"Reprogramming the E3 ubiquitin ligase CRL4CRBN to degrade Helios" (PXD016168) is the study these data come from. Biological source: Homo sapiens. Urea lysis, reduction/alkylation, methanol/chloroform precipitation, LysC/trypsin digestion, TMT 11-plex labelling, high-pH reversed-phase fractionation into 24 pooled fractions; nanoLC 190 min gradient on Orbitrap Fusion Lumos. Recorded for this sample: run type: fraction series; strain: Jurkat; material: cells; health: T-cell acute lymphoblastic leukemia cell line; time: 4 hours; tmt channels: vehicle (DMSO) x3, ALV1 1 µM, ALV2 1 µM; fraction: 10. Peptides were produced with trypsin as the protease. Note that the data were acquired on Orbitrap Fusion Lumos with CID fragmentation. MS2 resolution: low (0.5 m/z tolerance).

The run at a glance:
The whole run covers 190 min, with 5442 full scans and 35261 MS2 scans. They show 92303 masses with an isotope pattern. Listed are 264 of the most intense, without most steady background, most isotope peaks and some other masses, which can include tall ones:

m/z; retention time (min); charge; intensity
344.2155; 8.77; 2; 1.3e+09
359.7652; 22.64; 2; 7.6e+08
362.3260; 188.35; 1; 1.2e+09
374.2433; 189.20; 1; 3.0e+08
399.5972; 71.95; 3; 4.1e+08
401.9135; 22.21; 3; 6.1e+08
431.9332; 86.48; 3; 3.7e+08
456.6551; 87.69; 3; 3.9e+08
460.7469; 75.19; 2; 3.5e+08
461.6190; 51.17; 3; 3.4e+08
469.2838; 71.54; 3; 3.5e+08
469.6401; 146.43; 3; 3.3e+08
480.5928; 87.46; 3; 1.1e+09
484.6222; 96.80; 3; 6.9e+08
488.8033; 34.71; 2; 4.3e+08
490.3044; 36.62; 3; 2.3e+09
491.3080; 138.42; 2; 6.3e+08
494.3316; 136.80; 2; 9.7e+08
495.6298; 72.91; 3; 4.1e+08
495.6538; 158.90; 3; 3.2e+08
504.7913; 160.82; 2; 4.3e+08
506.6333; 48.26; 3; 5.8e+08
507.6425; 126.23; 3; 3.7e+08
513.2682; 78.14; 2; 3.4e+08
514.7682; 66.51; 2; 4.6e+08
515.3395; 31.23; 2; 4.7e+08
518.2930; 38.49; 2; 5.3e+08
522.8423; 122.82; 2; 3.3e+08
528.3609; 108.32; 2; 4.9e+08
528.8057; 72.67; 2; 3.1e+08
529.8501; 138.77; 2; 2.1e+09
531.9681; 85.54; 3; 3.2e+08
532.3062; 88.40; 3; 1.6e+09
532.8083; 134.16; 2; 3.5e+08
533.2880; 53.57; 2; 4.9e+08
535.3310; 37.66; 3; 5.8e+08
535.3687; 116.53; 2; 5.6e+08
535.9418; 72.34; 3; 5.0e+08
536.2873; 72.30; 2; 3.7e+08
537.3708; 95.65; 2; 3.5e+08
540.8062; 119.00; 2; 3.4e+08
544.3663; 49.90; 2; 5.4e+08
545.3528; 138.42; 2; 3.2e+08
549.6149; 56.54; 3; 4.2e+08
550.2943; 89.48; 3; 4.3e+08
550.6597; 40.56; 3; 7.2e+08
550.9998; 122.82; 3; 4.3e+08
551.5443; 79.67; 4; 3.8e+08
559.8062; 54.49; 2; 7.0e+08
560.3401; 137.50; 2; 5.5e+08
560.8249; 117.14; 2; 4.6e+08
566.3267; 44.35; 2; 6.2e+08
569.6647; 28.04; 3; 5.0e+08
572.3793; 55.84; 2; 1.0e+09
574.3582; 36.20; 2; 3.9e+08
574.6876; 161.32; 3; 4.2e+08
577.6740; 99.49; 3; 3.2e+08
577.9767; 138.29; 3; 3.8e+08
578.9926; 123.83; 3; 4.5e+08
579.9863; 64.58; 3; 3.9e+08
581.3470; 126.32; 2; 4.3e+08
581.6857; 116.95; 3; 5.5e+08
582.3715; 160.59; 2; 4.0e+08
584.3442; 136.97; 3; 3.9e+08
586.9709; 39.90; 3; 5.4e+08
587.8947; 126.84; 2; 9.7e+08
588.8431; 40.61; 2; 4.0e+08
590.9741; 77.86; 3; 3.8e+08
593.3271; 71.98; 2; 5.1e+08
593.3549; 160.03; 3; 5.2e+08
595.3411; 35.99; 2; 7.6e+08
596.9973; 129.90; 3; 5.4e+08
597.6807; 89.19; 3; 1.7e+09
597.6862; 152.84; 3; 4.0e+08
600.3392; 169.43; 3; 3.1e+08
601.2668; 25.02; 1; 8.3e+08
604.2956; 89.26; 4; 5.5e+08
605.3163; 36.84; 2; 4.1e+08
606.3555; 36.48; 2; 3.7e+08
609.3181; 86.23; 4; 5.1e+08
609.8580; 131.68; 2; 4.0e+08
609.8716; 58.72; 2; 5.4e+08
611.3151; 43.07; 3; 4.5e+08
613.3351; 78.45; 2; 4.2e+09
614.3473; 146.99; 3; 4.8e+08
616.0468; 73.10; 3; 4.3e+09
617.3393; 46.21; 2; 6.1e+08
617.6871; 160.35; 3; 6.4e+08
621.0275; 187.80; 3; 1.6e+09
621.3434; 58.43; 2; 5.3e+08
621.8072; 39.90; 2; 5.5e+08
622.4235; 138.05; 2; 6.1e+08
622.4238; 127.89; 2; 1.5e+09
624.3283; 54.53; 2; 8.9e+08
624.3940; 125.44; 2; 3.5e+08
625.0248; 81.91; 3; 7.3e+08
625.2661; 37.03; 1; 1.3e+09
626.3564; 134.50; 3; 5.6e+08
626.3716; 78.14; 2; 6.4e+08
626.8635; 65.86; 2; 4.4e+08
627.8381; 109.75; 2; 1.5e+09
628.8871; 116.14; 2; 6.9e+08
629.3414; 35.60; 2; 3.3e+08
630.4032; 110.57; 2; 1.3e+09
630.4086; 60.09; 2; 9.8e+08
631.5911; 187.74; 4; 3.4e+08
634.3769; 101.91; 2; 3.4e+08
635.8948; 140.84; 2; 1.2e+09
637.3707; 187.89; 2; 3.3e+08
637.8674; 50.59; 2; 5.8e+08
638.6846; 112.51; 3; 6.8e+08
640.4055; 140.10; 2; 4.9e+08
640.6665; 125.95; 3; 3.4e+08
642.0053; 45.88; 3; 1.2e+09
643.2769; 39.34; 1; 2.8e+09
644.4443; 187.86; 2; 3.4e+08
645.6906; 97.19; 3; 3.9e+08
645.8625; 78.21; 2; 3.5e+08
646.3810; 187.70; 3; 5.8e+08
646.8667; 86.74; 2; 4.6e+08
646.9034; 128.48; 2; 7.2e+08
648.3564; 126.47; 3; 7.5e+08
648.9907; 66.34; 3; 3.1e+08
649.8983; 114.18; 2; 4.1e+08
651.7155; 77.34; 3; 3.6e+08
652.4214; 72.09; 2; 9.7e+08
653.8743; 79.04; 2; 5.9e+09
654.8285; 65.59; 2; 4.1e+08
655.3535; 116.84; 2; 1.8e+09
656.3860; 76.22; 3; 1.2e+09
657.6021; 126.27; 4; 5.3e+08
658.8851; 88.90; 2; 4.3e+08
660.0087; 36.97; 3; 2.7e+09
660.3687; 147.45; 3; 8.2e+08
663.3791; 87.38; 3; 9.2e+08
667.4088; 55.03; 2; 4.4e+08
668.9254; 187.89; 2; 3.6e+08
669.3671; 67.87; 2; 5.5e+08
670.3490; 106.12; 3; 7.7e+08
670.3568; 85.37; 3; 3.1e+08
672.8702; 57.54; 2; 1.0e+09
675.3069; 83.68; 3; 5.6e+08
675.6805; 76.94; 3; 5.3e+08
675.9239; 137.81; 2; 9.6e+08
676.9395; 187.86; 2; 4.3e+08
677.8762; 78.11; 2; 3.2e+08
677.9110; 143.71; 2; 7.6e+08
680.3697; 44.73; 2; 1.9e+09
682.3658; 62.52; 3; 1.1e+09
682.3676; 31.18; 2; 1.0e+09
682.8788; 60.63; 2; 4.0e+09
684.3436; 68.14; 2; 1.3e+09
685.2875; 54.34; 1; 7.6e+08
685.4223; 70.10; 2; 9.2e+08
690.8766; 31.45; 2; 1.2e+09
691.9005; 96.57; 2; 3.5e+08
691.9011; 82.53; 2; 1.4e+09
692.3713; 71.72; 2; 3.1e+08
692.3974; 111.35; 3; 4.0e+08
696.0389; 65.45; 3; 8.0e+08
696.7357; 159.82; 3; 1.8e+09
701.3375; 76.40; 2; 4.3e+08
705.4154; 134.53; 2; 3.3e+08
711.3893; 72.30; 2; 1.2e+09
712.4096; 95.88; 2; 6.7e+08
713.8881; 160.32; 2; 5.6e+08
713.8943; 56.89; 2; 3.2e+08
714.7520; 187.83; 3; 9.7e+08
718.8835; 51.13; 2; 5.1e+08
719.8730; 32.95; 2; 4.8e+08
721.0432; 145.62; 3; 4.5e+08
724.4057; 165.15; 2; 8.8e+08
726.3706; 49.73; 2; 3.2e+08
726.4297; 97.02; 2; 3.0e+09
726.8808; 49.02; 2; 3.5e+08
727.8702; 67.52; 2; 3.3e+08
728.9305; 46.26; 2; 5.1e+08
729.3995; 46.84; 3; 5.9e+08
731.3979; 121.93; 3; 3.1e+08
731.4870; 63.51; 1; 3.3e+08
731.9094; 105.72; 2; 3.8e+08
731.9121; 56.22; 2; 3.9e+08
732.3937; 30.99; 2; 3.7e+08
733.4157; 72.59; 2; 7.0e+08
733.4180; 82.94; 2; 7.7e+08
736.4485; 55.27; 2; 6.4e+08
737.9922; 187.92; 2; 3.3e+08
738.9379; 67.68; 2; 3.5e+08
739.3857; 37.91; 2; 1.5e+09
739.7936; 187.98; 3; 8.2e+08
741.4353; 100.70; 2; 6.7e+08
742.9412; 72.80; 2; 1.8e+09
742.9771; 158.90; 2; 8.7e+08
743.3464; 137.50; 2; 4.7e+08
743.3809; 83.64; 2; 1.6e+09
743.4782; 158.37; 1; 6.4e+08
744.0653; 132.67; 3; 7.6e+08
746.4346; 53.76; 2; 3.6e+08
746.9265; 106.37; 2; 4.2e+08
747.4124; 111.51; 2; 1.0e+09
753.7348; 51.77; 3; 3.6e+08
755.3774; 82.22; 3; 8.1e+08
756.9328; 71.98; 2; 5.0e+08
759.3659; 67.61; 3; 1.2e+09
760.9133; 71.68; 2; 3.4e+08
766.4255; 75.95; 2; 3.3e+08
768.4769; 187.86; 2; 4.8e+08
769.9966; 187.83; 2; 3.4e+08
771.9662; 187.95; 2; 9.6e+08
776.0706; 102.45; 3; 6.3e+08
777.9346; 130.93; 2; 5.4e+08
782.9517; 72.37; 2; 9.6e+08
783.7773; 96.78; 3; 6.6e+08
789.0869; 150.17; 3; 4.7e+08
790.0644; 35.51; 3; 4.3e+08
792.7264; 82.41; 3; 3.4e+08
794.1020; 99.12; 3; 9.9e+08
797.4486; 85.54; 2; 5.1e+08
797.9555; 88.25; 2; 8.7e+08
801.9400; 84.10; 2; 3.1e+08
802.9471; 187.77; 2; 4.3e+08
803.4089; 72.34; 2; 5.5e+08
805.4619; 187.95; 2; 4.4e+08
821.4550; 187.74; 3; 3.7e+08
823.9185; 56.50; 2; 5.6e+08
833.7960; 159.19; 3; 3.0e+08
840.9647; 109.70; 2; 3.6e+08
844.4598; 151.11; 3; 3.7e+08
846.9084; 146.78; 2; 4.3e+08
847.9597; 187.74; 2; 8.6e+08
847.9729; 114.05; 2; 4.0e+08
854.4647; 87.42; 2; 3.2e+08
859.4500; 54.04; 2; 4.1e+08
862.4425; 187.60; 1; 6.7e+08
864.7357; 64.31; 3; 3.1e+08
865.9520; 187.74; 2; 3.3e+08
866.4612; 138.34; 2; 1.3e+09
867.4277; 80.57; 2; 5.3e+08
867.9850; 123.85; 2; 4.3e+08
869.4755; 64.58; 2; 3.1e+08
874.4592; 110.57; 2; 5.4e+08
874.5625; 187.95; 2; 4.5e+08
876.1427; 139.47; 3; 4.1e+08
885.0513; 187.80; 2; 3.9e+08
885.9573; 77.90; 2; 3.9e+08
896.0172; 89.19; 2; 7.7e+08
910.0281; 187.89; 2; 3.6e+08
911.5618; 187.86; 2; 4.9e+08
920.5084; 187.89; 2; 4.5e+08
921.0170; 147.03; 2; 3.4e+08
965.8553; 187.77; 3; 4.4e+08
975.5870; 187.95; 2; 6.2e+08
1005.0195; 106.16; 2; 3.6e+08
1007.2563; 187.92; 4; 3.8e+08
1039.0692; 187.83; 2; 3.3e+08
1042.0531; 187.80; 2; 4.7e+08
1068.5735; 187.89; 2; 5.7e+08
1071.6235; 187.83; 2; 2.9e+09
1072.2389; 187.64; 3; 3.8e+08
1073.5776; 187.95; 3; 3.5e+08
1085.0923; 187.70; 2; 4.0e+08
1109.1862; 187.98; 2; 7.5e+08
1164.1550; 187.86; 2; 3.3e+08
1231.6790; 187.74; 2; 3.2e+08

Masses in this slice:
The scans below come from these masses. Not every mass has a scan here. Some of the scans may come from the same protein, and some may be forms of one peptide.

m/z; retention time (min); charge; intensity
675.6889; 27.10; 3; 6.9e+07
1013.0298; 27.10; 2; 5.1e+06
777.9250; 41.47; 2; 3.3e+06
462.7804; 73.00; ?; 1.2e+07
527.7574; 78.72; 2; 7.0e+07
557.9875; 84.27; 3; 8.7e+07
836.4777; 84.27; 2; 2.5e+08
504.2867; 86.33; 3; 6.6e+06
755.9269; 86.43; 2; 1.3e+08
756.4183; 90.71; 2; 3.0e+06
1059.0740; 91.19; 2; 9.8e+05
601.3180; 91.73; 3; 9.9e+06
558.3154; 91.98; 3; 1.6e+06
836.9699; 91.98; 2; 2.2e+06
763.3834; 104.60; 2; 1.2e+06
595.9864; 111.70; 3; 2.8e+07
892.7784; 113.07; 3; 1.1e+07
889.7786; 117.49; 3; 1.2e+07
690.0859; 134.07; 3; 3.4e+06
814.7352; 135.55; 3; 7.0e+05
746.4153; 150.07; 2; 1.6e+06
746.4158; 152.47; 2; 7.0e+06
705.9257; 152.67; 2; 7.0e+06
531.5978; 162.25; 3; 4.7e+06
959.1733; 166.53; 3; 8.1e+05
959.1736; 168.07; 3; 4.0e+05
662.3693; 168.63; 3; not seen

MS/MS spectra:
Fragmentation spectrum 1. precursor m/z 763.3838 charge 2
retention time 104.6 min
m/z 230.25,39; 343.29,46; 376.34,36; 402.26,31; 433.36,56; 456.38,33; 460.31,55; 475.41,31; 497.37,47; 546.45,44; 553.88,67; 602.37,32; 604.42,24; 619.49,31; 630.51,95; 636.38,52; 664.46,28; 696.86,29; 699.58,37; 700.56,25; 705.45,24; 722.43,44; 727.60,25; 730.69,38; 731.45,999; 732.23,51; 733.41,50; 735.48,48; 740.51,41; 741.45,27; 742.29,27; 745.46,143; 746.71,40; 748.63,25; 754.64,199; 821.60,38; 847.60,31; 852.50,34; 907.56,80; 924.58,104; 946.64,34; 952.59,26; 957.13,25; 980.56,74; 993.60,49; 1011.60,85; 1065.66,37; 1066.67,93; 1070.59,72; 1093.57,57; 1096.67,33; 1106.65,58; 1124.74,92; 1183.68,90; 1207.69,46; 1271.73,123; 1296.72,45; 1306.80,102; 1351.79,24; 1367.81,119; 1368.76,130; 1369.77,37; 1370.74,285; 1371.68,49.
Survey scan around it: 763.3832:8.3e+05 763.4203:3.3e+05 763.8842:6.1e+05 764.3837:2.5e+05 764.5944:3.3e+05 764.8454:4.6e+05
Possible peptides:
  (+229.16)-ETGLMYSIM(+15.99)VH	0.99
Protein: DNA-dependent protein kinase catalytic subunit (PRKDC, P78527)
Fragment annotation: {"402.26": "y3+", "1066.67": "y9+", "460.31": "b2+", "630.51": "b4+", "924.58": "b6+", "1011.60": "b7+", "1124.74": "b8+", "1271.73": "b9+", "1370.74": "b10+", "497.37": "y4-H2O+", "993.60": "b7-H2O+", "1106.65": "b8-H2O+", "1096.67": "a8+", "754.64": "prec-H2O++", "1371.68": "b10+ isotope"}

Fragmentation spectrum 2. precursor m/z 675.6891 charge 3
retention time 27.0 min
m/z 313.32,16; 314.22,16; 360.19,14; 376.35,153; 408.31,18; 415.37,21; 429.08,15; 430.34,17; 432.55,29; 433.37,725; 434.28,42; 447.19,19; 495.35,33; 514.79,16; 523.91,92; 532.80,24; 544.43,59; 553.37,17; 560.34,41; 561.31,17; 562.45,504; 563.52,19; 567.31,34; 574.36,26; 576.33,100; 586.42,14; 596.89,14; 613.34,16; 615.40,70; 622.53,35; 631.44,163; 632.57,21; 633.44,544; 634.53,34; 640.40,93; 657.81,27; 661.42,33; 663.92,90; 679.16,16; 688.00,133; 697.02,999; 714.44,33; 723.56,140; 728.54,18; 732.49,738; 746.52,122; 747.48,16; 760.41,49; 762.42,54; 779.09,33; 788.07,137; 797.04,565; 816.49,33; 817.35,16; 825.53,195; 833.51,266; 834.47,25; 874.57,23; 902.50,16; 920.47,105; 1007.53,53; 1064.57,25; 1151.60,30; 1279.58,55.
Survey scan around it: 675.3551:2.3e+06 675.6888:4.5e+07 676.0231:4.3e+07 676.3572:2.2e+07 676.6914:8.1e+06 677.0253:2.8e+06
Possible peptides:
  (+229.16)-AEGSSTASSGSQLAEGK(+229.16)	0.99
Protein: Constitutive coactivator of PPAR-gamma-like protein 1 (FAM120A, Q9NZB2)
Fragment annotation: {"376.35": "y1+", "433.37": "y2+", "562.45": "y3+", "633.44": "y4+", "746.52": "y5+", "874.57": "y6+", "430.34": "b2+", "574.36": "b4+", "661.42": "b5+", "762.42": "b6+", "833.51": "b7+", "920.47": "b8+", "1007.53": "b9+", "1064.57": "b10+", "532.80": "b10++", "1151.60": "b11+", "576.33": "b11++", "1279.58": "b12+", "640.40": "b12++", "697.02": "b13++", "732.49": "b14++", "797.04": "b15++", "825.53": "b16++", "415.37": "y2-H2O+", "615.40": "y4-H2O+", "495.35": "b9-H2O++", "523.91": "b10-H2O++", "567.31": "b11-H2O++", "631.44": "b12-H2O++", "688.00": "b13-H2O++", "723.56": "b14-H2O++", "788.07": "b15-H2O++", "434.28": "y2+ isotope", "563.52": "y3+ isotope", "634.53": "y4+ isotope", "747.48": "y5+ isotope", "834.47": "b7+ isotope"}

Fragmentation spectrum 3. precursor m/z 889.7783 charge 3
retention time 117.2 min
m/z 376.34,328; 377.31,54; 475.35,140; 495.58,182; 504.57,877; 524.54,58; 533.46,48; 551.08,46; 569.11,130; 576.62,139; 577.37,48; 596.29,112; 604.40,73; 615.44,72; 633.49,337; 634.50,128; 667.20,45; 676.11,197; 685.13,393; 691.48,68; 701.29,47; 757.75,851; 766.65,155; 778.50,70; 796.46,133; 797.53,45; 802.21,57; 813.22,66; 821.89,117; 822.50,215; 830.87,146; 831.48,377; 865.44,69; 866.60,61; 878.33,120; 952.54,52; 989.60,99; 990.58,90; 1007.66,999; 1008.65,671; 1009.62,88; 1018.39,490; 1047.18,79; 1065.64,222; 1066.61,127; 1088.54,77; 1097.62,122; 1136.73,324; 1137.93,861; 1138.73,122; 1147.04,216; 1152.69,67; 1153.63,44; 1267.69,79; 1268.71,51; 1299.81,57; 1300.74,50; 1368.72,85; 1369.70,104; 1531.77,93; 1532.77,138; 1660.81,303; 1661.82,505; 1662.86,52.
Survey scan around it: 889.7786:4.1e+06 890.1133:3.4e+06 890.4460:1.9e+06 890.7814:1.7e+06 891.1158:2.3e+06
Possible peptides:
  (+229.16)-SWTSSSSLSDTYEPNYGTVK(+229.16)	0.99
Protein: Rap guanine nucleotide exchange factor 6 (RAPGEF6, Q8TEU7)
Fragment annotation: {"376.34": "y1+", "633.49": "y4+", "796.46": "y5+", "1007.66": "y7+", "504.57": "y7++", "1136.73": "y8+", "569.11": "y8++", "1299.81": "y9+", "802.21": "y12++", "604.40": "b3+", "691.48": "b4+", "865.44": "b6+", "952.54": "b7+", "1065.64": "b8+", "533.46": "b8++", "1152.69": "b9+", "1267.69": "b10+", "1368.72": "b11+", "685.13": "b11++", "1531.77": "b12+", "766.65": "b12++", "1660.81": "b13+", "830.87": "b13++", "1018.39": "b16++", "615.44": "y4-H2O+", "676.11": "b11-H2O++", "821.89": "b13-H2O++", "1137.93": "b19-H2O++", "475.35": "y2+ or a2+", "377.31": "y1+ isotope", "797.53": "y5+ isotope", "1008.65": "y7+ isotope", "1066.61": "b8+ isotope", "1153.63": "b9+ isotope", "1268.71": "b10+ isotope", "1300.74": "y9+ isotope"}

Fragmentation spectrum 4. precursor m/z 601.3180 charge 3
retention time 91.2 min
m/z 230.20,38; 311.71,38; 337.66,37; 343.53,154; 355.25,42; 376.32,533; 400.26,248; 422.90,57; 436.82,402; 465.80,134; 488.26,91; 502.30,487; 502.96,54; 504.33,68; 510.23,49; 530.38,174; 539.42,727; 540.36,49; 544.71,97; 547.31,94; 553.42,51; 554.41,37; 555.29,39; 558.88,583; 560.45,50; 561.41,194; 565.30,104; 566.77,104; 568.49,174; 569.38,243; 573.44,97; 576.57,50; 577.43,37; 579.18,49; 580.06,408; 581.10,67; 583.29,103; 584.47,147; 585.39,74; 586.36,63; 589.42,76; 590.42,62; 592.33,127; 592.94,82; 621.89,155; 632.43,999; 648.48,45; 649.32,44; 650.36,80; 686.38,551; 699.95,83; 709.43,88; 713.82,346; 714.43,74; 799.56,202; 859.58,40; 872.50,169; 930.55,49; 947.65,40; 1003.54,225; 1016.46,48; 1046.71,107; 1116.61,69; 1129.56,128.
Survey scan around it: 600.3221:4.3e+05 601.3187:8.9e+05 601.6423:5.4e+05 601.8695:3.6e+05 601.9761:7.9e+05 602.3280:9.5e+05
Possible peptides:
  (+229.16)-HDVGAYMLM(+15.99)YK(+229.16)	0.99
Protein: DNA-dependent protein kinase catalytic subunit (PRKDC, P78527)
Fragment annotation: {"376.32": "y1+", "539.42": "y2+", "686.38": "y3+", "799.56": "y4+", "400.26": "y4++", "930.55": "y5+", "465.80": "y5++", "547.31": "y6++", "583.29": "y7++", "709.43": "b5+", "355.25": "b5++", "872.50": "b6+", "436.82": "b6++", "1003.54": "b7+", "502.30": "b7++", "1116.61": "b8+", "558.88": "b8++", "632.43": "b9++", "713.82": "b10++", "553.42": "a3+", "540.36": "y2+ isotope"}

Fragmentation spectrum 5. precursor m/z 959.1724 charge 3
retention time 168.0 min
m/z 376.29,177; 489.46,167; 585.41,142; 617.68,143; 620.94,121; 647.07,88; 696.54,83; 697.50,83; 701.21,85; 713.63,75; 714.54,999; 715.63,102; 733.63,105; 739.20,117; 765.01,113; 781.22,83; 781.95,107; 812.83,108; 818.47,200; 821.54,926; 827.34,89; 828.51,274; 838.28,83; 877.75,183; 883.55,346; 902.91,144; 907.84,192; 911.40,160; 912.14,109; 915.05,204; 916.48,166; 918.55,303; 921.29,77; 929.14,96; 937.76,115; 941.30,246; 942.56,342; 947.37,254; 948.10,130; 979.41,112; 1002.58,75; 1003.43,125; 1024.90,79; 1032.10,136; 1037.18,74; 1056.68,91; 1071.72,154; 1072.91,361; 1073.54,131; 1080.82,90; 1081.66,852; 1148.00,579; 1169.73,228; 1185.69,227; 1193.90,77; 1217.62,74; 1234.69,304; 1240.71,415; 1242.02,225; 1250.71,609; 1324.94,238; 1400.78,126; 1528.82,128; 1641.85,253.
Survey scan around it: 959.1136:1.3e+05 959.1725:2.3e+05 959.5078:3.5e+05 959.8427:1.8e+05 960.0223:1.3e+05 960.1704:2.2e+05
Possible peptides:
  (+229.16)-ALINGDENLAC(+57.02)QIYENNPQLK(+229.16)	0.99
Protein: Ankyrin repeat and IBR domain-containing protein 1 (ANKIB1, Q9P2G1)
Fragment annotation: {"376.29": "y1+", "489.46": "y2+", "714.54": "y4+", "828.51": "y5+", "1071.72": "y7+", "1234.69": "y8+", "818.47": "y11++", "1032.10": "y15++", "1056.68": "b8+", "1169.73": "b9+", "1240.71": "b10+", "620.94": "b10++", "1400.78": "b11+", "701.21": "b11++", "1528.82": "b12+", "765.01": "b12++", "1641.85": "b13+", "821.54": "b13++", "902.91": "b14++", "1024.90": "b16++", "1081.66": "b17++", "1193.90": "b19++", "1250.71": "b20++", "696.54": "y4-H2O+", "1217.62": "y8-NH3+", "942.56": "y6+ or b7+", "715.63": "y4+ isotope"}

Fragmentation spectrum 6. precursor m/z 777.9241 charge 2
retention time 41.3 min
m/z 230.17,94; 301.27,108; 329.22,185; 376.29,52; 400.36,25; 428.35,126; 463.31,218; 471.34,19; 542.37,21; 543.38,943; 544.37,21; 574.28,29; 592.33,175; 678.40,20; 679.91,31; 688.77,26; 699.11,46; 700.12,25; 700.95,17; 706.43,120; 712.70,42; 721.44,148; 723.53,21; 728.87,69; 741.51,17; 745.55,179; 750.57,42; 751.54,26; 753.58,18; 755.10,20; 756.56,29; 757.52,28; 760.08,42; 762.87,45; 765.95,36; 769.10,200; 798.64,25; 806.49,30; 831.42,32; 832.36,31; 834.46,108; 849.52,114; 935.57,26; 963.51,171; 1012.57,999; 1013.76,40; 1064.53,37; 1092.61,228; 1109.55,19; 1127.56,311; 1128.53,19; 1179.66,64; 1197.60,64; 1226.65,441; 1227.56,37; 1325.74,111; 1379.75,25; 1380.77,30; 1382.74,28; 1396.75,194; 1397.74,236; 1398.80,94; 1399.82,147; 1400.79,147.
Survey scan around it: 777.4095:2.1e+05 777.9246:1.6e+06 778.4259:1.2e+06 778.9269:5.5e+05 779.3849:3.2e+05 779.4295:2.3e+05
Possible peptides:
  (+229.16)-VVDYQEESK(+229.16)	0.99
Protein: Zinc finger protein 292 (ZNF292, O60281)
Fragment annotation: {"376.29": "y1+", "463.31": "y2+", "592.33": "y3+", "721.44": "y4+", "849.52": "y5+", "1012.57": "y6+", "1127.56": "y7+", "1226.65": "y8+", "329.22": "b1+", "428.35": "b2+", "543.38": "b3+", "706.43": "b4+", "834.46": "b5+", "963.51": "b6+", "1092.61": "b7+", "1179.66": "b8+", "574.28": "y3-H2O+", "831.42": "y5-H2O+", "1109.55": "y7-H2O+", "301.27": "a1+", "400.36": "a2+", "806.49": "a5+", "935.57": "a6+", "1064.53": "a7+", "769.10": "prec-H2O++", "544.37": "b3+ isotope", "1013.76": "y6+ isotope", "1128.53": "y7+ isotope", "1227.56": "y8+ isotope"}

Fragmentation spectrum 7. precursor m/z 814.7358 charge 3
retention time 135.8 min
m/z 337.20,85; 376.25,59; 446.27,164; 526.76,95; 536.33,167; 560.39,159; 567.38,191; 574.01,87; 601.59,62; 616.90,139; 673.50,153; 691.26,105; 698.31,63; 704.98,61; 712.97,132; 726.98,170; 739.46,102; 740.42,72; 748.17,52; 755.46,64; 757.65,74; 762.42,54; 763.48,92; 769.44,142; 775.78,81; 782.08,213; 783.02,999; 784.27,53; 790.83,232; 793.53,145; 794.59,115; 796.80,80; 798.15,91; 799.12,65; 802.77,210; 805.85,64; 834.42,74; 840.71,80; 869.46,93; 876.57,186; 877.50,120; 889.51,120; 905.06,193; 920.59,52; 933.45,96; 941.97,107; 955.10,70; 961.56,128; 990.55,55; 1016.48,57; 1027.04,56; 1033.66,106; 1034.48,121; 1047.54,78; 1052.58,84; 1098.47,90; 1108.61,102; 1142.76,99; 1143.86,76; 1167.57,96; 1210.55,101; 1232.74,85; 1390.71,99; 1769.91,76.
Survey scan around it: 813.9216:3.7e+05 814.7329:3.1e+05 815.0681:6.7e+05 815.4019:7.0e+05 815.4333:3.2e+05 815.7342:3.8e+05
Possible peptides:
  (+229.16)-SWMEGLTLQDYSEHC(+57.02)K(+229.16)	0.99
Protein: 26S proteasome non-ATPase regulatory subunit 14 (PSMD14, O00487)
Fragment annotation: {"376.25": "y1+", "536.33": "y2+", "673.50": "y3+", "337.20": "y3++", "889.51": "y5+", "1052.58": "y6+", "526.76": "y6++", "1167.57": "y7+", "704.98": "y9++", "755.46": "y10++", "840.71": "y12++", "905.06": "y13++", "763.48": "b4+", "933.45": "b6+", "1390.71": "b10+", "1769.91": "b13+", "961.56": "y14-H2O++", "1016.48": "b7-H2O+", "876.57": "b13-H2O++"}

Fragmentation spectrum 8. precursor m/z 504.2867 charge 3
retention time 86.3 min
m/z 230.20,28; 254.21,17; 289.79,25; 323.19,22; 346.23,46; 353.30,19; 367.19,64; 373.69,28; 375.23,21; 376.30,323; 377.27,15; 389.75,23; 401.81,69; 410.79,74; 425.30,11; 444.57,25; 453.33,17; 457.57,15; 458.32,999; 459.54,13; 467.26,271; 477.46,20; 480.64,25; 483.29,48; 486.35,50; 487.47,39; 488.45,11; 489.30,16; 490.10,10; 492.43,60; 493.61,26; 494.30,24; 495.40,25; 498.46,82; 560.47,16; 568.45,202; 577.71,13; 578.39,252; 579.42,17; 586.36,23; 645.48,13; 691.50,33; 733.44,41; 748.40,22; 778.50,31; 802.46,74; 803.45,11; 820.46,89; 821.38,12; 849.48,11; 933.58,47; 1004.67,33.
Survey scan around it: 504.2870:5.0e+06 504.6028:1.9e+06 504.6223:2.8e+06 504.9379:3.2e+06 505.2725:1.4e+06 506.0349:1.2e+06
Possible peptides:
  (+229.16)-QNNFSLAMK(+229.16)	0.99
Protein: DNA-dependent protein kinase catalytic subunit (PRKDC, P78527)
Fragment annotation: {"376.30": "y1+", "578.39": "y3+", "289.79": "y3++", "691.50": "y4+", "346.23": "y4++", "778.50": "y5+", "389.75": "y5++", "586.36": "b3+", "733.44": "b4+", "367.19": "b4++", "820.46": "b5+", "410.79": "b5++", "933.58": "b6+", "467.26": "b6++", "1004.67": "b7+", "802.46": "b5-H2O+", "401.81": "b5-H2O++", "458.32": "b6-H2O++", "568.45": "b8++ or y8-H2O++", "498.46": "prec-H2O+++", "377.27": "y1+ isotope", "579.42": "y3+ isotope", "821.38": "b5+ isotope"}

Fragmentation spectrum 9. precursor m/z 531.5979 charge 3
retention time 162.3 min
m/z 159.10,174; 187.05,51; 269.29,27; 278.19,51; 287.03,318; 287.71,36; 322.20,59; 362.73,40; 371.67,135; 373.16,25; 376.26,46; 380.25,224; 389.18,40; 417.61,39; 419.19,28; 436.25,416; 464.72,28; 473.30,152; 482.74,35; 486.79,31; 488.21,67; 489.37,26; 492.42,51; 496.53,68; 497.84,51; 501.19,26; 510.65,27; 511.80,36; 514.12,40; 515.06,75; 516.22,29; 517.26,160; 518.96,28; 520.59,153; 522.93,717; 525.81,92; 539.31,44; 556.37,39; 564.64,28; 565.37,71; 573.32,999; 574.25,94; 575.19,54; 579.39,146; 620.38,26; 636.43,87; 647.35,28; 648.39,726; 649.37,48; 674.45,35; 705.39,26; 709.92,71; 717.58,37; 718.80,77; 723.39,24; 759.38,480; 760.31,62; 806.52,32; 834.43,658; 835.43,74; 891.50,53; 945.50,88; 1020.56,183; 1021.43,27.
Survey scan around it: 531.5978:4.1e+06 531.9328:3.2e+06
Possible peptides:
  (+229.16)-TWMWWHNFR	0.99
Protein: Protein arginine N-methyltransferase 5 (PRMT5, O14744)
Fragment annotation: {"322.20": "y2+", "436.25": "y3+", "573.32": "y4+", "287.03": "y4++", "759.38": "y5+", "380.25": "y5++", "945.50": "y6+", "473.30": "y6++", "517.26": "b2+", "648.39": "b3+", "834.43": "b4+", "1020.56": "b5+", "579.39": "b6++", "636.43": "b7++", "709.92": "b8++", "419.19": "y3-NH3+", "620.38": "a3+", "371.67": "y5-NH3++ or y5-H2O++", "525.81": "prec-H2O+++", "159.10": "Imm-W", "574.25": "y4+ isotope", "649.37": "b3+ isotope", "760.31": "y5+ isotope", "835.43": "b4+ isotope", "1021.43": "b5+ isotope"}

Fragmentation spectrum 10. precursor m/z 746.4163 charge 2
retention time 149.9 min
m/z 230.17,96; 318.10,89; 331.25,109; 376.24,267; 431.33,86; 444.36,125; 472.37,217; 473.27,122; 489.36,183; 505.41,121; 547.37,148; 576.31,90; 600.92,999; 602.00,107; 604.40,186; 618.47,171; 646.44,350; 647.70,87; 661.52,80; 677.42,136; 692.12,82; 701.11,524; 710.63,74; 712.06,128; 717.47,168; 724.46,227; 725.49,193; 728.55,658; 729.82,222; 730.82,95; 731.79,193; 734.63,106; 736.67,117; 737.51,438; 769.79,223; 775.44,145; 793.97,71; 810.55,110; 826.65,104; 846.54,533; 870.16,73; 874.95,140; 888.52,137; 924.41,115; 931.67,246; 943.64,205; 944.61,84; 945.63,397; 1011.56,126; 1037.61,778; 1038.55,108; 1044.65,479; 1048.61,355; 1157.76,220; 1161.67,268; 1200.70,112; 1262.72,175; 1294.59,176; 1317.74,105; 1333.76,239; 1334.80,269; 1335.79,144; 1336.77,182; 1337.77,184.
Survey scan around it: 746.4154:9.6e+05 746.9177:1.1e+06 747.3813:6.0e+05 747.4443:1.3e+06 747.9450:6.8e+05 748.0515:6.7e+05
Possible peptides:
  (+229.16)-TLC(+57.02)LEVVLC(+57.02)R	0.99
Protein: DNA-dependent protein kinase catalytic subunit (PRKDC, P78527)
Fragment annotation: {"547.37": "y4+", "646.44": "y5+", "775.44": "y6+", "888.52": "y7+", "1048.61": "y8+", "1161.67": "y9+", "331.25": "b1+", "444.36": "b2+", "604.40": "b3+", "717.47": "b4+", "846.54": "b5+", "945.63": "b6+", "1044.65": "b7+", "1157.76": "b8+", "1317.74": "b9+", "576.31": "a3+", "737.51": "prec-H2O++"}

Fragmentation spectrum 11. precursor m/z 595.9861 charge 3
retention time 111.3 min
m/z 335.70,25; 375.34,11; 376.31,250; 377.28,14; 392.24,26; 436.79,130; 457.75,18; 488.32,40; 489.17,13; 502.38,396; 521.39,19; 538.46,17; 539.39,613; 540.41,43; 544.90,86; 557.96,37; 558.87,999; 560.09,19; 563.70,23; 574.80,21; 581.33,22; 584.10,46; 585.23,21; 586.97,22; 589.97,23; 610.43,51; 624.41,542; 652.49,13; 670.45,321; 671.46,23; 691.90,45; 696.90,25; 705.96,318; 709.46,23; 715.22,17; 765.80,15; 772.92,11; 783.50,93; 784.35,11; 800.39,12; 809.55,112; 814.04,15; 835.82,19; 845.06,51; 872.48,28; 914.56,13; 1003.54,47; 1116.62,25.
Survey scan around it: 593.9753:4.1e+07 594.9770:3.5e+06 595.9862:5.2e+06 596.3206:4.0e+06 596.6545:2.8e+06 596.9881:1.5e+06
Relative to scan 4, this peptide measures about 16.00 Da lighter. Shared peaks include that scan's b6+, b6++, b7+, b7++, b8+, b8++, y1+ and y2+. Shifted by that mass, divided by the ion's charge: scan 4's b9++ to 624.41, b10++ to 705.96, y3+ to 670.45, y4+ to 783.50, y4++ to 392.24.
Possible peptides:
  (+229.16)-HDVGAYMLMYK(+229.16)	0.99
Protein: DNA-dependent protein kinase catalytic subunit (PRKDC, P78527)
Fragment annotation: {"376.31": "y1+", "539.39": "y2+", "670.45": "y3+", "335.70": "y3++", "783.50": "y4+", "392.24": "y4++", "914.56": "y5+", "574.80": "y7++", "581.33": "b3+", "709.46": "b5+", "872.48": "b6+", "436.79": "b6++", "1003.54": "b7+", "502.38": "b7++", "1116.62": "b8+", "558.87": "b8++", "624.41": "b9++", "705.96": "b10++", "696.90": "b10-H2O++", "610.43": "a4+", "377.28": "y1+ isotope", "540.41": "y2+ isotope", "671.46": "y3+ isotope", "784.35": "y4+ isotope"}

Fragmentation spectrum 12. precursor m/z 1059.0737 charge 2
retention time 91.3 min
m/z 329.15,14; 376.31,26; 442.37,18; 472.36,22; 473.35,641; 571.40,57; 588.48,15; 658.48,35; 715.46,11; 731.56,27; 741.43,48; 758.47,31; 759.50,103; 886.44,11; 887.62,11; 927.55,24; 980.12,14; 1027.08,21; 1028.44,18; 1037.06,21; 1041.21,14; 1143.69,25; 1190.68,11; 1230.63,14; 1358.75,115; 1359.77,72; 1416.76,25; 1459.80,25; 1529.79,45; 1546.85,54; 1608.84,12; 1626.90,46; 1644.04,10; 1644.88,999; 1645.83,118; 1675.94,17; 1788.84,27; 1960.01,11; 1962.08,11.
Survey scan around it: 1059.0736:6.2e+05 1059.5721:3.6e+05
Possible peptides:
  (+229.16)-VLESTPAESSEGLDPK(+229.16)	0.99
Protein: Rap guanine nucleotide exchange factor 6 (RAPGEF6, Q8TEU7)
Fragment annotation: {"376.31": "y1+", "473.35": "y2+", "588.48": "y3+", "758.47": "y5+", "887.62": "y6+", "1190.68": "y9+", "1358.75": "y11+", "1459.80": "y12+", "1546.85": "y13+", "1788.84": "y15+", "442.37": "b2+", "658.48": "b4+", "759.50": "b5+", "927.55": "b7+", "1143.69": "b9+", "1230.63": "b10+", "1359.77": "b11+", "1416.76": "b12+", "1644.88": "b14+", "1626.90": "b14-H2O+", "731.56": "a5+", "1645.83": "b14+ isotope"}

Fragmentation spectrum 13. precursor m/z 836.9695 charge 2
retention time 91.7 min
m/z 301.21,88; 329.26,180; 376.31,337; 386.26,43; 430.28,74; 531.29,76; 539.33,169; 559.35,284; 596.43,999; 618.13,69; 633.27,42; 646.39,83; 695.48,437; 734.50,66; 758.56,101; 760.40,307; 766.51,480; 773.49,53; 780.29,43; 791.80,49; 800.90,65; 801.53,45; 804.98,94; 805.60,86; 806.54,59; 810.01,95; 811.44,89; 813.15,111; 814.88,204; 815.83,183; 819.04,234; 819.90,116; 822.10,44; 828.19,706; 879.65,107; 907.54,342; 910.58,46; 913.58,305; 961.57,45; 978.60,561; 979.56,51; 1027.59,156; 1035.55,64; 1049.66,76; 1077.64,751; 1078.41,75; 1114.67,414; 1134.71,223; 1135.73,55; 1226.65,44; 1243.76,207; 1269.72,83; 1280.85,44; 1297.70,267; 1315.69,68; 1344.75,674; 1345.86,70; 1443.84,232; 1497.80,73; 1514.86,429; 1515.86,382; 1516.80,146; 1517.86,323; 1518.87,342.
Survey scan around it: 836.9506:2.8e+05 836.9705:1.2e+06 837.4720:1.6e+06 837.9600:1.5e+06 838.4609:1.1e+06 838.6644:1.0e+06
Possible peptides:
  (+229.16)-VTQ(+0.98)SNFAVGYK(+229.16)	0.99
Protein: Non-selective voltage-gated ion channel VDAC1 (VDAC1, P21796)
Fragment annotation: {"376.31": "y1+", "539.33": "y2+", "596.43": "y3+", "695.48": "y4+", "766.51": "y5+", "913.58": "y6+", "1027.59": "y7+", "1114.67": "y8+", "1243.76": "y9+", "1344.75": "y10+", "329.26": "b1+", "430.28": "b2+", "559.35": "b3+", "646.39": "b4+", "760.40": "b5+", "907.54": "b6+", "978.60": "b7+", "1077.64": "b8+", "1134.71": "b9+", "1297.70": "b10+", "1226.65": "y9-NH3+", "961.57": "b7-NH3+", "301.21": "a1+", "531.29": "a3+", "1049.66": "a8+", "1269.72": "a10+", "828.19": "prec-H2O++", "979.56": "b7+ isotope", "1135.73": "b9+ isotope", "1345.86": "y10+ isotope"}

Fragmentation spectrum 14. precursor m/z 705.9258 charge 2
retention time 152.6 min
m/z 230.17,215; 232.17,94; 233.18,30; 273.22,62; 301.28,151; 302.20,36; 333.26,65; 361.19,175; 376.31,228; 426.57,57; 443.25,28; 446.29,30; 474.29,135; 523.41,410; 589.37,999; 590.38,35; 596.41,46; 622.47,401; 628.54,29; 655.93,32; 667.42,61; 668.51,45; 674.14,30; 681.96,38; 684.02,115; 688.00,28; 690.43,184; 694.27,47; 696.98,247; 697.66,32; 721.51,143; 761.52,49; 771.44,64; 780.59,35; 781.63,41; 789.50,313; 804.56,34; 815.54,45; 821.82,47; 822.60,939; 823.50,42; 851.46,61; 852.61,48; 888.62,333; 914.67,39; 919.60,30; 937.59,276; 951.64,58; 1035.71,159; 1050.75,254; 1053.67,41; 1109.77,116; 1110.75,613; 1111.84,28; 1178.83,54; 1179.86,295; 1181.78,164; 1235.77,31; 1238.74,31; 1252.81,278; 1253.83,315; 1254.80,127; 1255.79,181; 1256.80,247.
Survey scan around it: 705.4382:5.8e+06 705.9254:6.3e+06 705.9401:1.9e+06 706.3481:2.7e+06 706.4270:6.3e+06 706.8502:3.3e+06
Possible peptides:
  (+229.16)-MLDTVVFK(+229.16)	0.99
Protein: 26S proteasome non-ATPase regulatory subunit 14 (PSMD14, O00487)
Fragment annotation: {"376.31": "y1+", "523.41": "y2+", "622.47": "y3+", "721.51": "y4+", "822.60": "y5+", "937.59": "y6+", "1050.75": "y7+", "361.19": "b1+", "474.29": "b2+", "589.37": "b3+", "690.43": "b4+", "789.50": "b5+", "888.62": "b6+", "1035.71": "b7+", "804.56": "y5-H2O+", "919.60": "y6-H2O+", "771.44": "b5-H2O+", "333.26": "a1+", "446.29": "a2+", "761.52": "a5+", "696.98": "prec-H2O++", "590.38": "b3+ isotope", "823.50": "y5+ isotope"}

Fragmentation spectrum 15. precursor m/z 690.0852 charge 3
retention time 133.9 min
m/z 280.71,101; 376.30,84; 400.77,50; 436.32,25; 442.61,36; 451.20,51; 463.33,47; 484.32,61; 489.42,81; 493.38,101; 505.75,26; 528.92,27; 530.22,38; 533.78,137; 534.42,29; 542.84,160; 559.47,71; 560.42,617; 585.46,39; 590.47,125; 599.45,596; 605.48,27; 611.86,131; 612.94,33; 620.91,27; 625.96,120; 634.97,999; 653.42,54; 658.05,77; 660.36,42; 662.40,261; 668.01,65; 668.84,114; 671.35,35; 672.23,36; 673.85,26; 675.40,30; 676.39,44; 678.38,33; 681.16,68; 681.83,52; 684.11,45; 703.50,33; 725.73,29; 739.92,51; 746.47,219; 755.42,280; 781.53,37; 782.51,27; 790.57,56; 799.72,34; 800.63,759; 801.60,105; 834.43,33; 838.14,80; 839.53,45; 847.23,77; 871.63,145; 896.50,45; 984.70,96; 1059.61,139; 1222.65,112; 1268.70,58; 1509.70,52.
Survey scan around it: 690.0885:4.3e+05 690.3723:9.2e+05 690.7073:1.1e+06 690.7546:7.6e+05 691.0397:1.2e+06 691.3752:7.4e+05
Possible peptides:
  (+229.16)-TSLESHTVLAPLTLK(+229.16)	0.99
Protein: Zinc finger protein 292 (ZNF292, O60281)
Fragment annotation: {"376.30": "y1+", "489.42": "y2+", "590.47": "y3+", "703.50": "y4+", "800.63": "y5+", "400.77": "y5++", "871.63": "y6+", "436.32": "y6++", "984.70": "y7+", "660.36": "b4+", "599.45": "b9++", "1268.70": "b10+", "634.97": "b10++", "739.92": "b12++", "790.57": "b13++", "847.23": "b14++", "625.96": "b10-H2O++", "781.53": "b13-H2O++", "838.14": "b14-H2O++", "542.84": "b8++ or y8++", "801.60": "y5+ isotope"}

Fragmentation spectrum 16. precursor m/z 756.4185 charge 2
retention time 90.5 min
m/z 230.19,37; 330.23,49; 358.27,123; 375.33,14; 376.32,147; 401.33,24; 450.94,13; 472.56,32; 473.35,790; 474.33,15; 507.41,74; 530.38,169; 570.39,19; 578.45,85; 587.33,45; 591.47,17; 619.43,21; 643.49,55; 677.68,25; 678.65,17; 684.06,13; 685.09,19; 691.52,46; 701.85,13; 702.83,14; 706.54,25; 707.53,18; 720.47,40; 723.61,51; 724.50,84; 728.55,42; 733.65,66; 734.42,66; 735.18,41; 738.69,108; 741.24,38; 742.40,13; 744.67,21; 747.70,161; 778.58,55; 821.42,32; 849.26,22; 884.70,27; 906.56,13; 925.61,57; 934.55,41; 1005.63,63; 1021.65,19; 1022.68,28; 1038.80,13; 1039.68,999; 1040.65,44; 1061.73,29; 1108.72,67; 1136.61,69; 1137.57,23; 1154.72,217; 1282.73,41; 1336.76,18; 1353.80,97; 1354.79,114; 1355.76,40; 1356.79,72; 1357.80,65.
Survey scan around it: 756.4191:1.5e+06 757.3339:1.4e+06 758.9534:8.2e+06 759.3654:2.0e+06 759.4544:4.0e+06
Compared with scan 8, the neutral mass is about 0.98 Da heavier. The peaks in common include that scan's y1+, y3+, y4+ and y5+.
Possible peptides:
  (+229.16)-QN(+0.98)NFSLAMK(+229.16)	0.70
  (+229.16)-QNN(+0.98)FSLAMK(+229.16)	0.30
Protein: DNA-dependent protein kinase catalytic subunit (PRKDC, P78527)
Fragment annotation (best match): {"376.32": "y1+", "507.41": "y2+", "578.45": "y3+", "691.52": "y4+", "778.58": "y5+", "925.61": "y6+", "1039.68": "y7+", "1154.72": "y8+", "358.27": "b1+", "473.35": "b2+", "587.33": "b3+", "734.42": "b4+", "821.42": "b5+", "934.55": "b6+", "1005.63": "b7+", "1136.61": "b8+", "1021.65": "y7-H2O+", "1022.68": "y7-NH3+", "570.39": "b3-NH3+", "330.23": "a1+", "706.54": "a4+", "1108.72": "a8+", "747.70": "prec-H2O++", "474.33": "b2+ isotope", "1040.65": "y7+ isotope"}

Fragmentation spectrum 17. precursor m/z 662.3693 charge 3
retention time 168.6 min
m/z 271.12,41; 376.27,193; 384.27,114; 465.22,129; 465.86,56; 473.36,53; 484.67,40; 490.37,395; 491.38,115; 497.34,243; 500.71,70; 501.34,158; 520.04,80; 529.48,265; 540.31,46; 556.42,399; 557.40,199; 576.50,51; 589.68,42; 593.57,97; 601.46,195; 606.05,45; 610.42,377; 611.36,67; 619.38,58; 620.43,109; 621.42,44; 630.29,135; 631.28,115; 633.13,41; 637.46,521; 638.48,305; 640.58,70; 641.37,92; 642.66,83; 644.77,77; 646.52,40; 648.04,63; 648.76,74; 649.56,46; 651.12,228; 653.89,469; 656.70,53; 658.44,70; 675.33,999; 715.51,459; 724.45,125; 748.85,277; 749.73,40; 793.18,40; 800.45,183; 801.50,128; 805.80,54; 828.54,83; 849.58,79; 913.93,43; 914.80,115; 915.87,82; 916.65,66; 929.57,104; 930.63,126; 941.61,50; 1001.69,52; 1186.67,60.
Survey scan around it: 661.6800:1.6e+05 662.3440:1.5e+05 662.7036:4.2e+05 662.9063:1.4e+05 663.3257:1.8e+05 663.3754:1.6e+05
Possible peptides:
  (+229.16)-NIVPFEAGQYFNK(+229.16)	0.99
Protein: Cytochrome c oxidase assembly protein COX11, mitochondrial (COX11, Q9Y6N1)
Fragment annotation: {"376.27": "y1+", "490.37": "y2+", "637.46": "y3+", "800.45": "y4+", "715.51": "y10++", "556.42": "b3+", "929.57": "b6+", "529.48": "b8++", "675.33": "b10++", "748.85": "b11++", "473.36": "y2-NH3+", "619.38": "y3-H2O+", "620.43": "y3-NH3+", "465.22": "b6++ or y5++", "593.57": "y8++ or b9++", "491.38": "y2+ isotope", "621.42": "y3-NH3+ isotope"}

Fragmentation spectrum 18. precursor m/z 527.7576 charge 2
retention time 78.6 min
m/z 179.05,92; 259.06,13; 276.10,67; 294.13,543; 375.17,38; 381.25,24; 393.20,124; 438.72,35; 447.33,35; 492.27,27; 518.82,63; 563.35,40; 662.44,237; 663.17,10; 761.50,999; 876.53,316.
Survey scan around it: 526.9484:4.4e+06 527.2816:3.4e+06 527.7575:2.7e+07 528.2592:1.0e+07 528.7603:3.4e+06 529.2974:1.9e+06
Possible peptides: none found

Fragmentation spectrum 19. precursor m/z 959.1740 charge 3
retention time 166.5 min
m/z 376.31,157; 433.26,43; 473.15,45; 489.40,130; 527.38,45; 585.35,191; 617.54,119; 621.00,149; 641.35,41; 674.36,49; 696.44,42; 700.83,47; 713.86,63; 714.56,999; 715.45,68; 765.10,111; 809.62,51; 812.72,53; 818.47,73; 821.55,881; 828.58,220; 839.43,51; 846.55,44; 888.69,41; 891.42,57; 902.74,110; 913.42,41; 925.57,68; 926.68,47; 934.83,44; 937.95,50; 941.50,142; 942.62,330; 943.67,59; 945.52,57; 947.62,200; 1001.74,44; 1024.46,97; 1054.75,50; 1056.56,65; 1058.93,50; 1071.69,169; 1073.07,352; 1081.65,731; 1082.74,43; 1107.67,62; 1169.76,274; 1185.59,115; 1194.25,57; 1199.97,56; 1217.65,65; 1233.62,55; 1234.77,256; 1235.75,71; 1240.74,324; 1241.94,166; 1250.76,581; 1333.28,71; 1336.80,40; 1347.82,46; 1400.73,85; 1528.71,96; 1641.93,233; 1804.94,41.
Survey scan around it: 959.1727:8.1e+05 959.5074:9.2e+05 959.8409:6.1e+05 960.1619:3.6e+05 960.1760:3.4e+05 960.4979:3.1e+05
The same precursor as scan 5, but 2 min earlier. The peaks in common include scan 5's b20++, y1+, y2+, y4+, y5+, y7+, y8+ and y11++.
Possible peptides:
  (+229.16)-ALINGDENLAC(+57.02)QIYENNPQLK(+229.16)	0.99
Protein: Ankyrin repeat and IBR domain-containing protein 1 (ANKIB1, Q9P2G1)
Fragment annotation: {"376.31": "y1+", "489.40": "y2+", "617.54": "y3+", "714.56": "y4+", "828.58": "y5+", "1071.69": "y7+", "1234.77": "y8+", "1347.82": "y9+", "674.36": "y9++", "818.47": "y11++", "527.38": "b3+", "1056.56": "b8+", "1169.76": "b9+", "585.35": "b9++", "1240.74": "b10+", "621.00": "b10++", "1400.73": "b11+", "1528.71": "b12+", "765.10": "b12++", "1641.93": "b13+", "821.55": "b13++", "1804.94": "b14+", "1024.46": "b16++", "1081.65": "b17++", "1194.25": "b19++", "1250.76": "b20++", "696.44": "y4-H2O+", "1054.75": "y7-NH3+", "1217.65": "y8-NH3+", "809.62": "y11-H2O++", "942.62": "y6+ or b7+", "715.45": "y4+ isotope", "1235.75": "y8+ isotope"}

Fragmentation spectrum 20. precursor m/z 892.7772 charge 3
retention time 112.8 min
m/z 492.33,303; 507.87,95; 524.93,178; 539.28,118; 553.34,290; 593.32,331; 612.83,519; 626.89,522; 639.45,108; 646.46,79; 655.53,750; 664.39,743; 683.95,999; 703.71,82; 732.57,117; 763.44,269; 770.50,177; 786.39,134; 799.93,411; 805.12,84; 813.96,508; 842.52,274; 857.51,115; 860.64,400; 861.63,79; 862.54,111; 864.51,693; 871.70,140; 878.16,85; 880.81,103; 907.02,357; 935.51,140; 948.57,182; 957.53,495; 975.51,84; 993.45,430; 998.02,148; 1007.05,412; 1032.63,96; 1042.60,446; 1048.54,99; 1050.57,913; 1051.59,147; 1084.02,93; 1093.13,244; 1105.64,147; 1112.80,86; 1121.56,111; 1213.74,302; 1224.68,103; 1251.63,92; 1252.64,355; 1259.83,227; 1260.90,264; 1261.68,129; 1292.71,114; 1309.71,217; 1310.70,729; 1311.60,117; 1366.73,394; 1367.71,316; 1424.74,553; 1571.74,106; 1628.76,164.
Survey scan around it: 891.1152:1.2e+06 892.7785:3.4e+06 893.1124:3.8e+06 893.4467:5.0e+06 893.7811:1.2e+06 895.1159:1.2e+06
Possible peptides:
  (+229.16)-GR(+14.02)GFAGVC(+57.02)GFGGPYGETVATGPYR	0.80
Protein: Constitutive coactivator of PPAR-gamma-like protein 1 (FAM120A, Q9NZB2), if the peptide is right
Fragment annotation: {"492.33": "y4+", "593.32": "y5+", "664.39": "y6+", "763.44": "y7+", "864.51": "y8+", "993.45": "y9+", "1050.57": "y10+", "1213.74": "y11+", "1310.70": "y12+", "1424.74": "y14+", "1571.74": "y15+", "786.39": "y15++", "1628.76": "y16+", "1048.54": "b8+", "524.93": "b8++", "1105.64": "b9+", "553.34": "b9++", "1252.64": "b10+", "626.89": "b10++", "1309.71": "b11+", "655.53": "b11++", "1366.73": "b12+", "683.95": "b12++", "813.96": "b14++", "842.52": "b15++", "907.02": "b16++", "957.53": "b17++", "1007.05": "b18++", "1042.60": "b19++", "1093.13": "b20++", "1121.56": "b21++", "1251.63": "b23++", "646.46": "y6-H2O+", "975.51": "y9-H2O+", "1032.63": "y10-H2O+", "935.51": "y18-H2O++", "805.12": "b14-H2O++", "948.57": "b17-H2O++", "998.02": "b18-H2O++", "1112.80": "b21-H2O++", "1224.68": "a10+", "732.57": "b5+ or b13++", "1292.71": "b11-NH3+ or y12-H2O+", "1051.59": "y10+ isotope", "1311.60": "y12+ isotope"}

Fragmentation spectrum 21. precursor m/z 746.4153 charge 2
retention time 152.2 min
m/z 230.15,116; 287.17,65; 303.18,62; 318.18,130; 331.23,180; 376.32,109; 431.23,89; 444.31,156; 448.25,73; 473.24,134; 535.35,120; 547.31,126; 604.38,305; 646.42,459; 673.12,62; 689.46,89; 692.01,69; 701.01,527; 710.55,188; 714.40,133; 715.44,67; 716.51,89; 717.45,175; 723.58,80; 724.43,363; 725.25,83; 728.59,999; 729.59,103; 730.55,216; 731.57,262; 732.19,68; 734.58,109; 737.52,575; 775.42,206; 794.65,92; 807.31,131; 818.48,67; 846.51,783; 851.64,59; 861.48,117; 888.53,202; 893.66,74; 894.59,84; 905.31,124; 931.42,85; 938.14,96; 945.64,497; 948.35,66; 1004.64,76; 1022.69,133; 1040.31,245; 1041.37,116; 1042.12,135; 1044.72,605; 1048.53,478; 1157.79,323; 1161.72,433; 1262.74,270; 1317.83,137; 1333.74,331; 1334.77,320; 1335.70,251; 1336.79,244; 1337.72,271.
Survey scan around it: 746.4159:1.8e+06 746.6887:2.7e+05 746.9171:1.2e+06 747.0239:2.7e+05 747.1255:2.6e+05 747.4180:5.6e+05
Same precursor as scan 10, but 2 min later. Shared peaks include that scan's b8+, b9+, y4+, y5+, y6+, y7+, y8+ and y9+.
Possible peptides:
  (+229.16)-TLC(+57.02)LEVVLC(+57.02)R	0.99
Protein: DNA-dependent protein kinase catalytic subunit (PRKDC, P78527)
Fragment annotation: {"448.25": "y3+", "547.31": "y4+", "646.42": "y5+", "775.42": "y6+", "888.53": "y7+", "1048.53": "y8+", "1161.72": "y9+", "331.23": "b1+", "444.31": "b2+", "604.38": "b3+", "717.45": "b4+", "846.51": "b5+", "945.64": "b6+", "1044.72": "b7+", "1157.79": "b8+", "1317.83": "b9+", "318.18": "y2-NH3+", "431.23": "y3-NH3+", "303.18": "a1+", "689.46": "a4+", "818.48": "a5+", "737.52": "prec-H2O++"}

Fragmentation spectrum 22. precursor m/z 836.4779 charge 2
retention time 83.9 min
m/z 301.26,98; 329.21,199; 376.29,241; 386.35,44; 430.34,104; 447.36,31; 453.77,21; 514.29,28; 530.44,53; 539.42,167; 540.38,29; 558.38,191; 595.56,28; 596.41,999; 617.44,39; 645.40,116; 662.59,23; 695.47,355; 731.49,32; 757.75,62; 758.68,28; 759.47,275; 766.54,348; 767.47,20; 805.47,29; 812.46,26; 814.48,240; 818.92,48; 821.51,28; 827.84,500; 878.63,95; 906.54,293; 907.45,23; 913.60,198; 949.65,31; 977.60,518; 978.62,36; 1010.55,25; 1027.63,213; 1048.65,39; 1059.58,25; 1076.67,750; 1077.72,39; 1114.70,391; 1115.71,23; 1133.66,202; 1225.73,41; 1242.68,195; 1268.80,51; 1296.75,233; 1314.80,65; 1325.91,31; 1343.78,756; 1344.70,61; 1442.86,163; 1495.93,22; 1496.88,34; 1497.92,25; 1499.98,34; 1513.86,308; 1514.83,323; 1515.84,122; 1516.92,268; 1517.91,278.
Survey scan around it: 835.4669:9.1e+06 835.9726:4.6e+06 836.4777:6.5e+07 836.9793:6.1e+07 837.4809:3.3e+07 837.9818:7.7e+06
Compared with scan 13, the neutral mass is about 0.98 Da lighter. The peaks in common include that scan's y1+, y2+, y3+, y4+, y5+, y6+, y7+ and y8+.
Possible peptides:
  (+229.16)-VTQSNFAVGYK(+229.16)	0.99
Protein: Non-selective voltage-gated ion channel VDAC1 (VDAC1, P21796)
Fragment annotation: {"376.29": "y1+", "539.42": "y2+", "596.41": "y3+", "695.47": "y4+", "766.54": "y5+", "913.60": "y6+", "1027.63": "y7+", "514.29": "y7++", "1114.70": "y8+", "1242.68": "y9+", "1343.78": "y10+", "329.21": "b1+", "430.34": "b2+", "558.38": "b3+", "645.40": "b4+", "759.47": "b5+", "906.54": "b6+", "977.60": "b7+", "1076.67": "b8+", "1133.66": "b9+", "1296.75": "b10+", "1010.55": "y7-NH3+", "1225.73": "y9-NH3+", "1059.58": "b8-NH3+", "301.26": "a1+", "530.44": "a3+", "617.44": "a4+", "731.49": "a5+", "878.63": "a6+", "949.65": "a7+", "1048.65": "a8+", "1268.80": "a10+", "827.84": "prec-H2O++", "767.47": "y5+ isotope", "907.45": "b6+ isotope", "978.62": "b7+ isotope", "1077.72": "b8+ isotope", "1344.70": "y10+ isotope"}

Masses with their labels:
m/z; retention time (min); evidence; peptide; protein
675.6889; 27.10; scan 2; (+229.16)-AEGSSTASSGSQLAEGK(+229.16); FAM120A
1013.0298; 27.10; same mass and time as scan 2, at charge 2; (+229.16)-AEGSSTASSGSQLAEGK(+229.16); FAM120A
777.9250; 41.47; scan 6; (+229.16)-VVDYQEESK(+229.16); ZNF292
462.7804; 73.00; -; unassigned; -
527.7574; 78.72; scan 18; unassigned; -
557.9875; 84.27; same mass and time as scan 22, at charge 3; (+229.16)-VTQSNFAVGYK(+229.16); VDAC1
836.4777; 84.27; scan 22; (+229.16)-VTQSNFAVGYK(+229.16); VDAC1
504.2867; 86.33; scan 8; (+229.16)-QNNFSLAMK(+229.16); PRKDC
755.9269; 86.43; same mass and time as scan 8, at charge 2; (+229.16)-QNNFSLAMK(+229.16); PRKDC
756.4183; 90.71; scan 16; (+229.16)-QN(+0.98)NFSLAMK(+229.16) (site uncertain); PRKDC
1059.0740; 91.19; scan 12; (+229.16)-VLESTPAESSEGLDPK(+229.16); RAPGEF6
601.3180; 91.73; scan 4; (+229.16)-HDVGAYMLM(+15.99)YK(+229.16); PRKDC
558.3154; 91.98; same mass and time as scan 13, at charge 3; (+229.16)-VTQ(+0.98)SNFAVGYK(+229.16); VDAC1
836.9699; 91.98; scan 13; (+229.16)-VTQ(+0.98)SNFAVGYK(+229.16); VDAC1
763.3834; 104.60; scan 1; (+229.16)-ETGLMYSIM(+15.99)VH; PRKDC
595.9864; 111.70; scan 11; (+229.16)-HDVGAYMLMYK(+229.16); PRKDC
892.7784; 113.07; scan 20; (+229.16)-GR(+14.02)GFAGVC(+57.02)GFGGPYGETVATGPYR (uncertain); FAM120A, if the peptide is right
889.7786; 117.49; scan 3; (+229.16)-SWTSSSSLSDTYEPNYGTVK(+229.16); RAPGEF6
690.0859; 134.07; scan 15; (+229.16)-TSLESHTVLAPLTLK(+229.16); ZNF292
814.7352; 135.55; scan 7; (+229.16)-SWMEGLTLQDYSEHC(+57.02)K(+229.16); PSMD14
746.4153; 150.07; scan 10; (+229.16)-TLC(+57.02)LEVVLC(+57.02)R; PRKDC
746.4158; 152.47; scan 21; (+229.16)-TLC(+57.02)LEVVLC(+57.02)R; PRKDC
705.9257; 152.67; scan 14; (+229.16)-MLDTVVFK(+229.16); PSMD14
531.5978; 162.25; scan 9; (+229.16)-TWMWWHNFR; PRMT5
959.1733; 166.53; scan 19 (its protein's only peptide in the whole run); (+229.16)-ALINGDENLAC(+57.02)QIYENNPQLK(+229.16); ANKIB1 (rests on one peptide)
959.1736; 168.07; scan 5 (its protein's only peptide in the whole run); (+229.16)-ALINGDENLAC(+57.02)QIYENNPQLK(+229.16); ANKIB1 (rests on one peptide)
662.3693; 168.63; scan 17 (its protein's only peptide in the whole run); (+229.16)-NIVPFEAGQYFNK(+229.16); COX11 (rests on one peptide)

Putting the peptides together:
- Scans 1, 4, 8, 10, 11, 16 and 21: 4 peptides of DNA-dependent protein kinase catalytic subunit (PRKDC, P78527). These scans cover residues 2395-2404, 3249-3257, 3850-3860 and 3976-3986 of its 4128 residues.
- Scans 3 and 12: 2 peptides of Rap guanine nucleotide exchange factor 6 (RAPGEF6, Q8TEU7). These scans cover residues 1432-1451 and 1454-1469 of its 1601 residues.
- Scans 6 and 15: 2 peptides of Zinc finger protein 292 (ZNF292, O60281). These scans cover residues 482-490 and 1708-1722 of its 2723 residues.
- Scans 7 and 14: 2 peptides of 26S proteasome non-ATPase regulatory subunit 14 (PSMD14, O00487). These scans cover residues 224-239 and 303-310 of its 310 residues.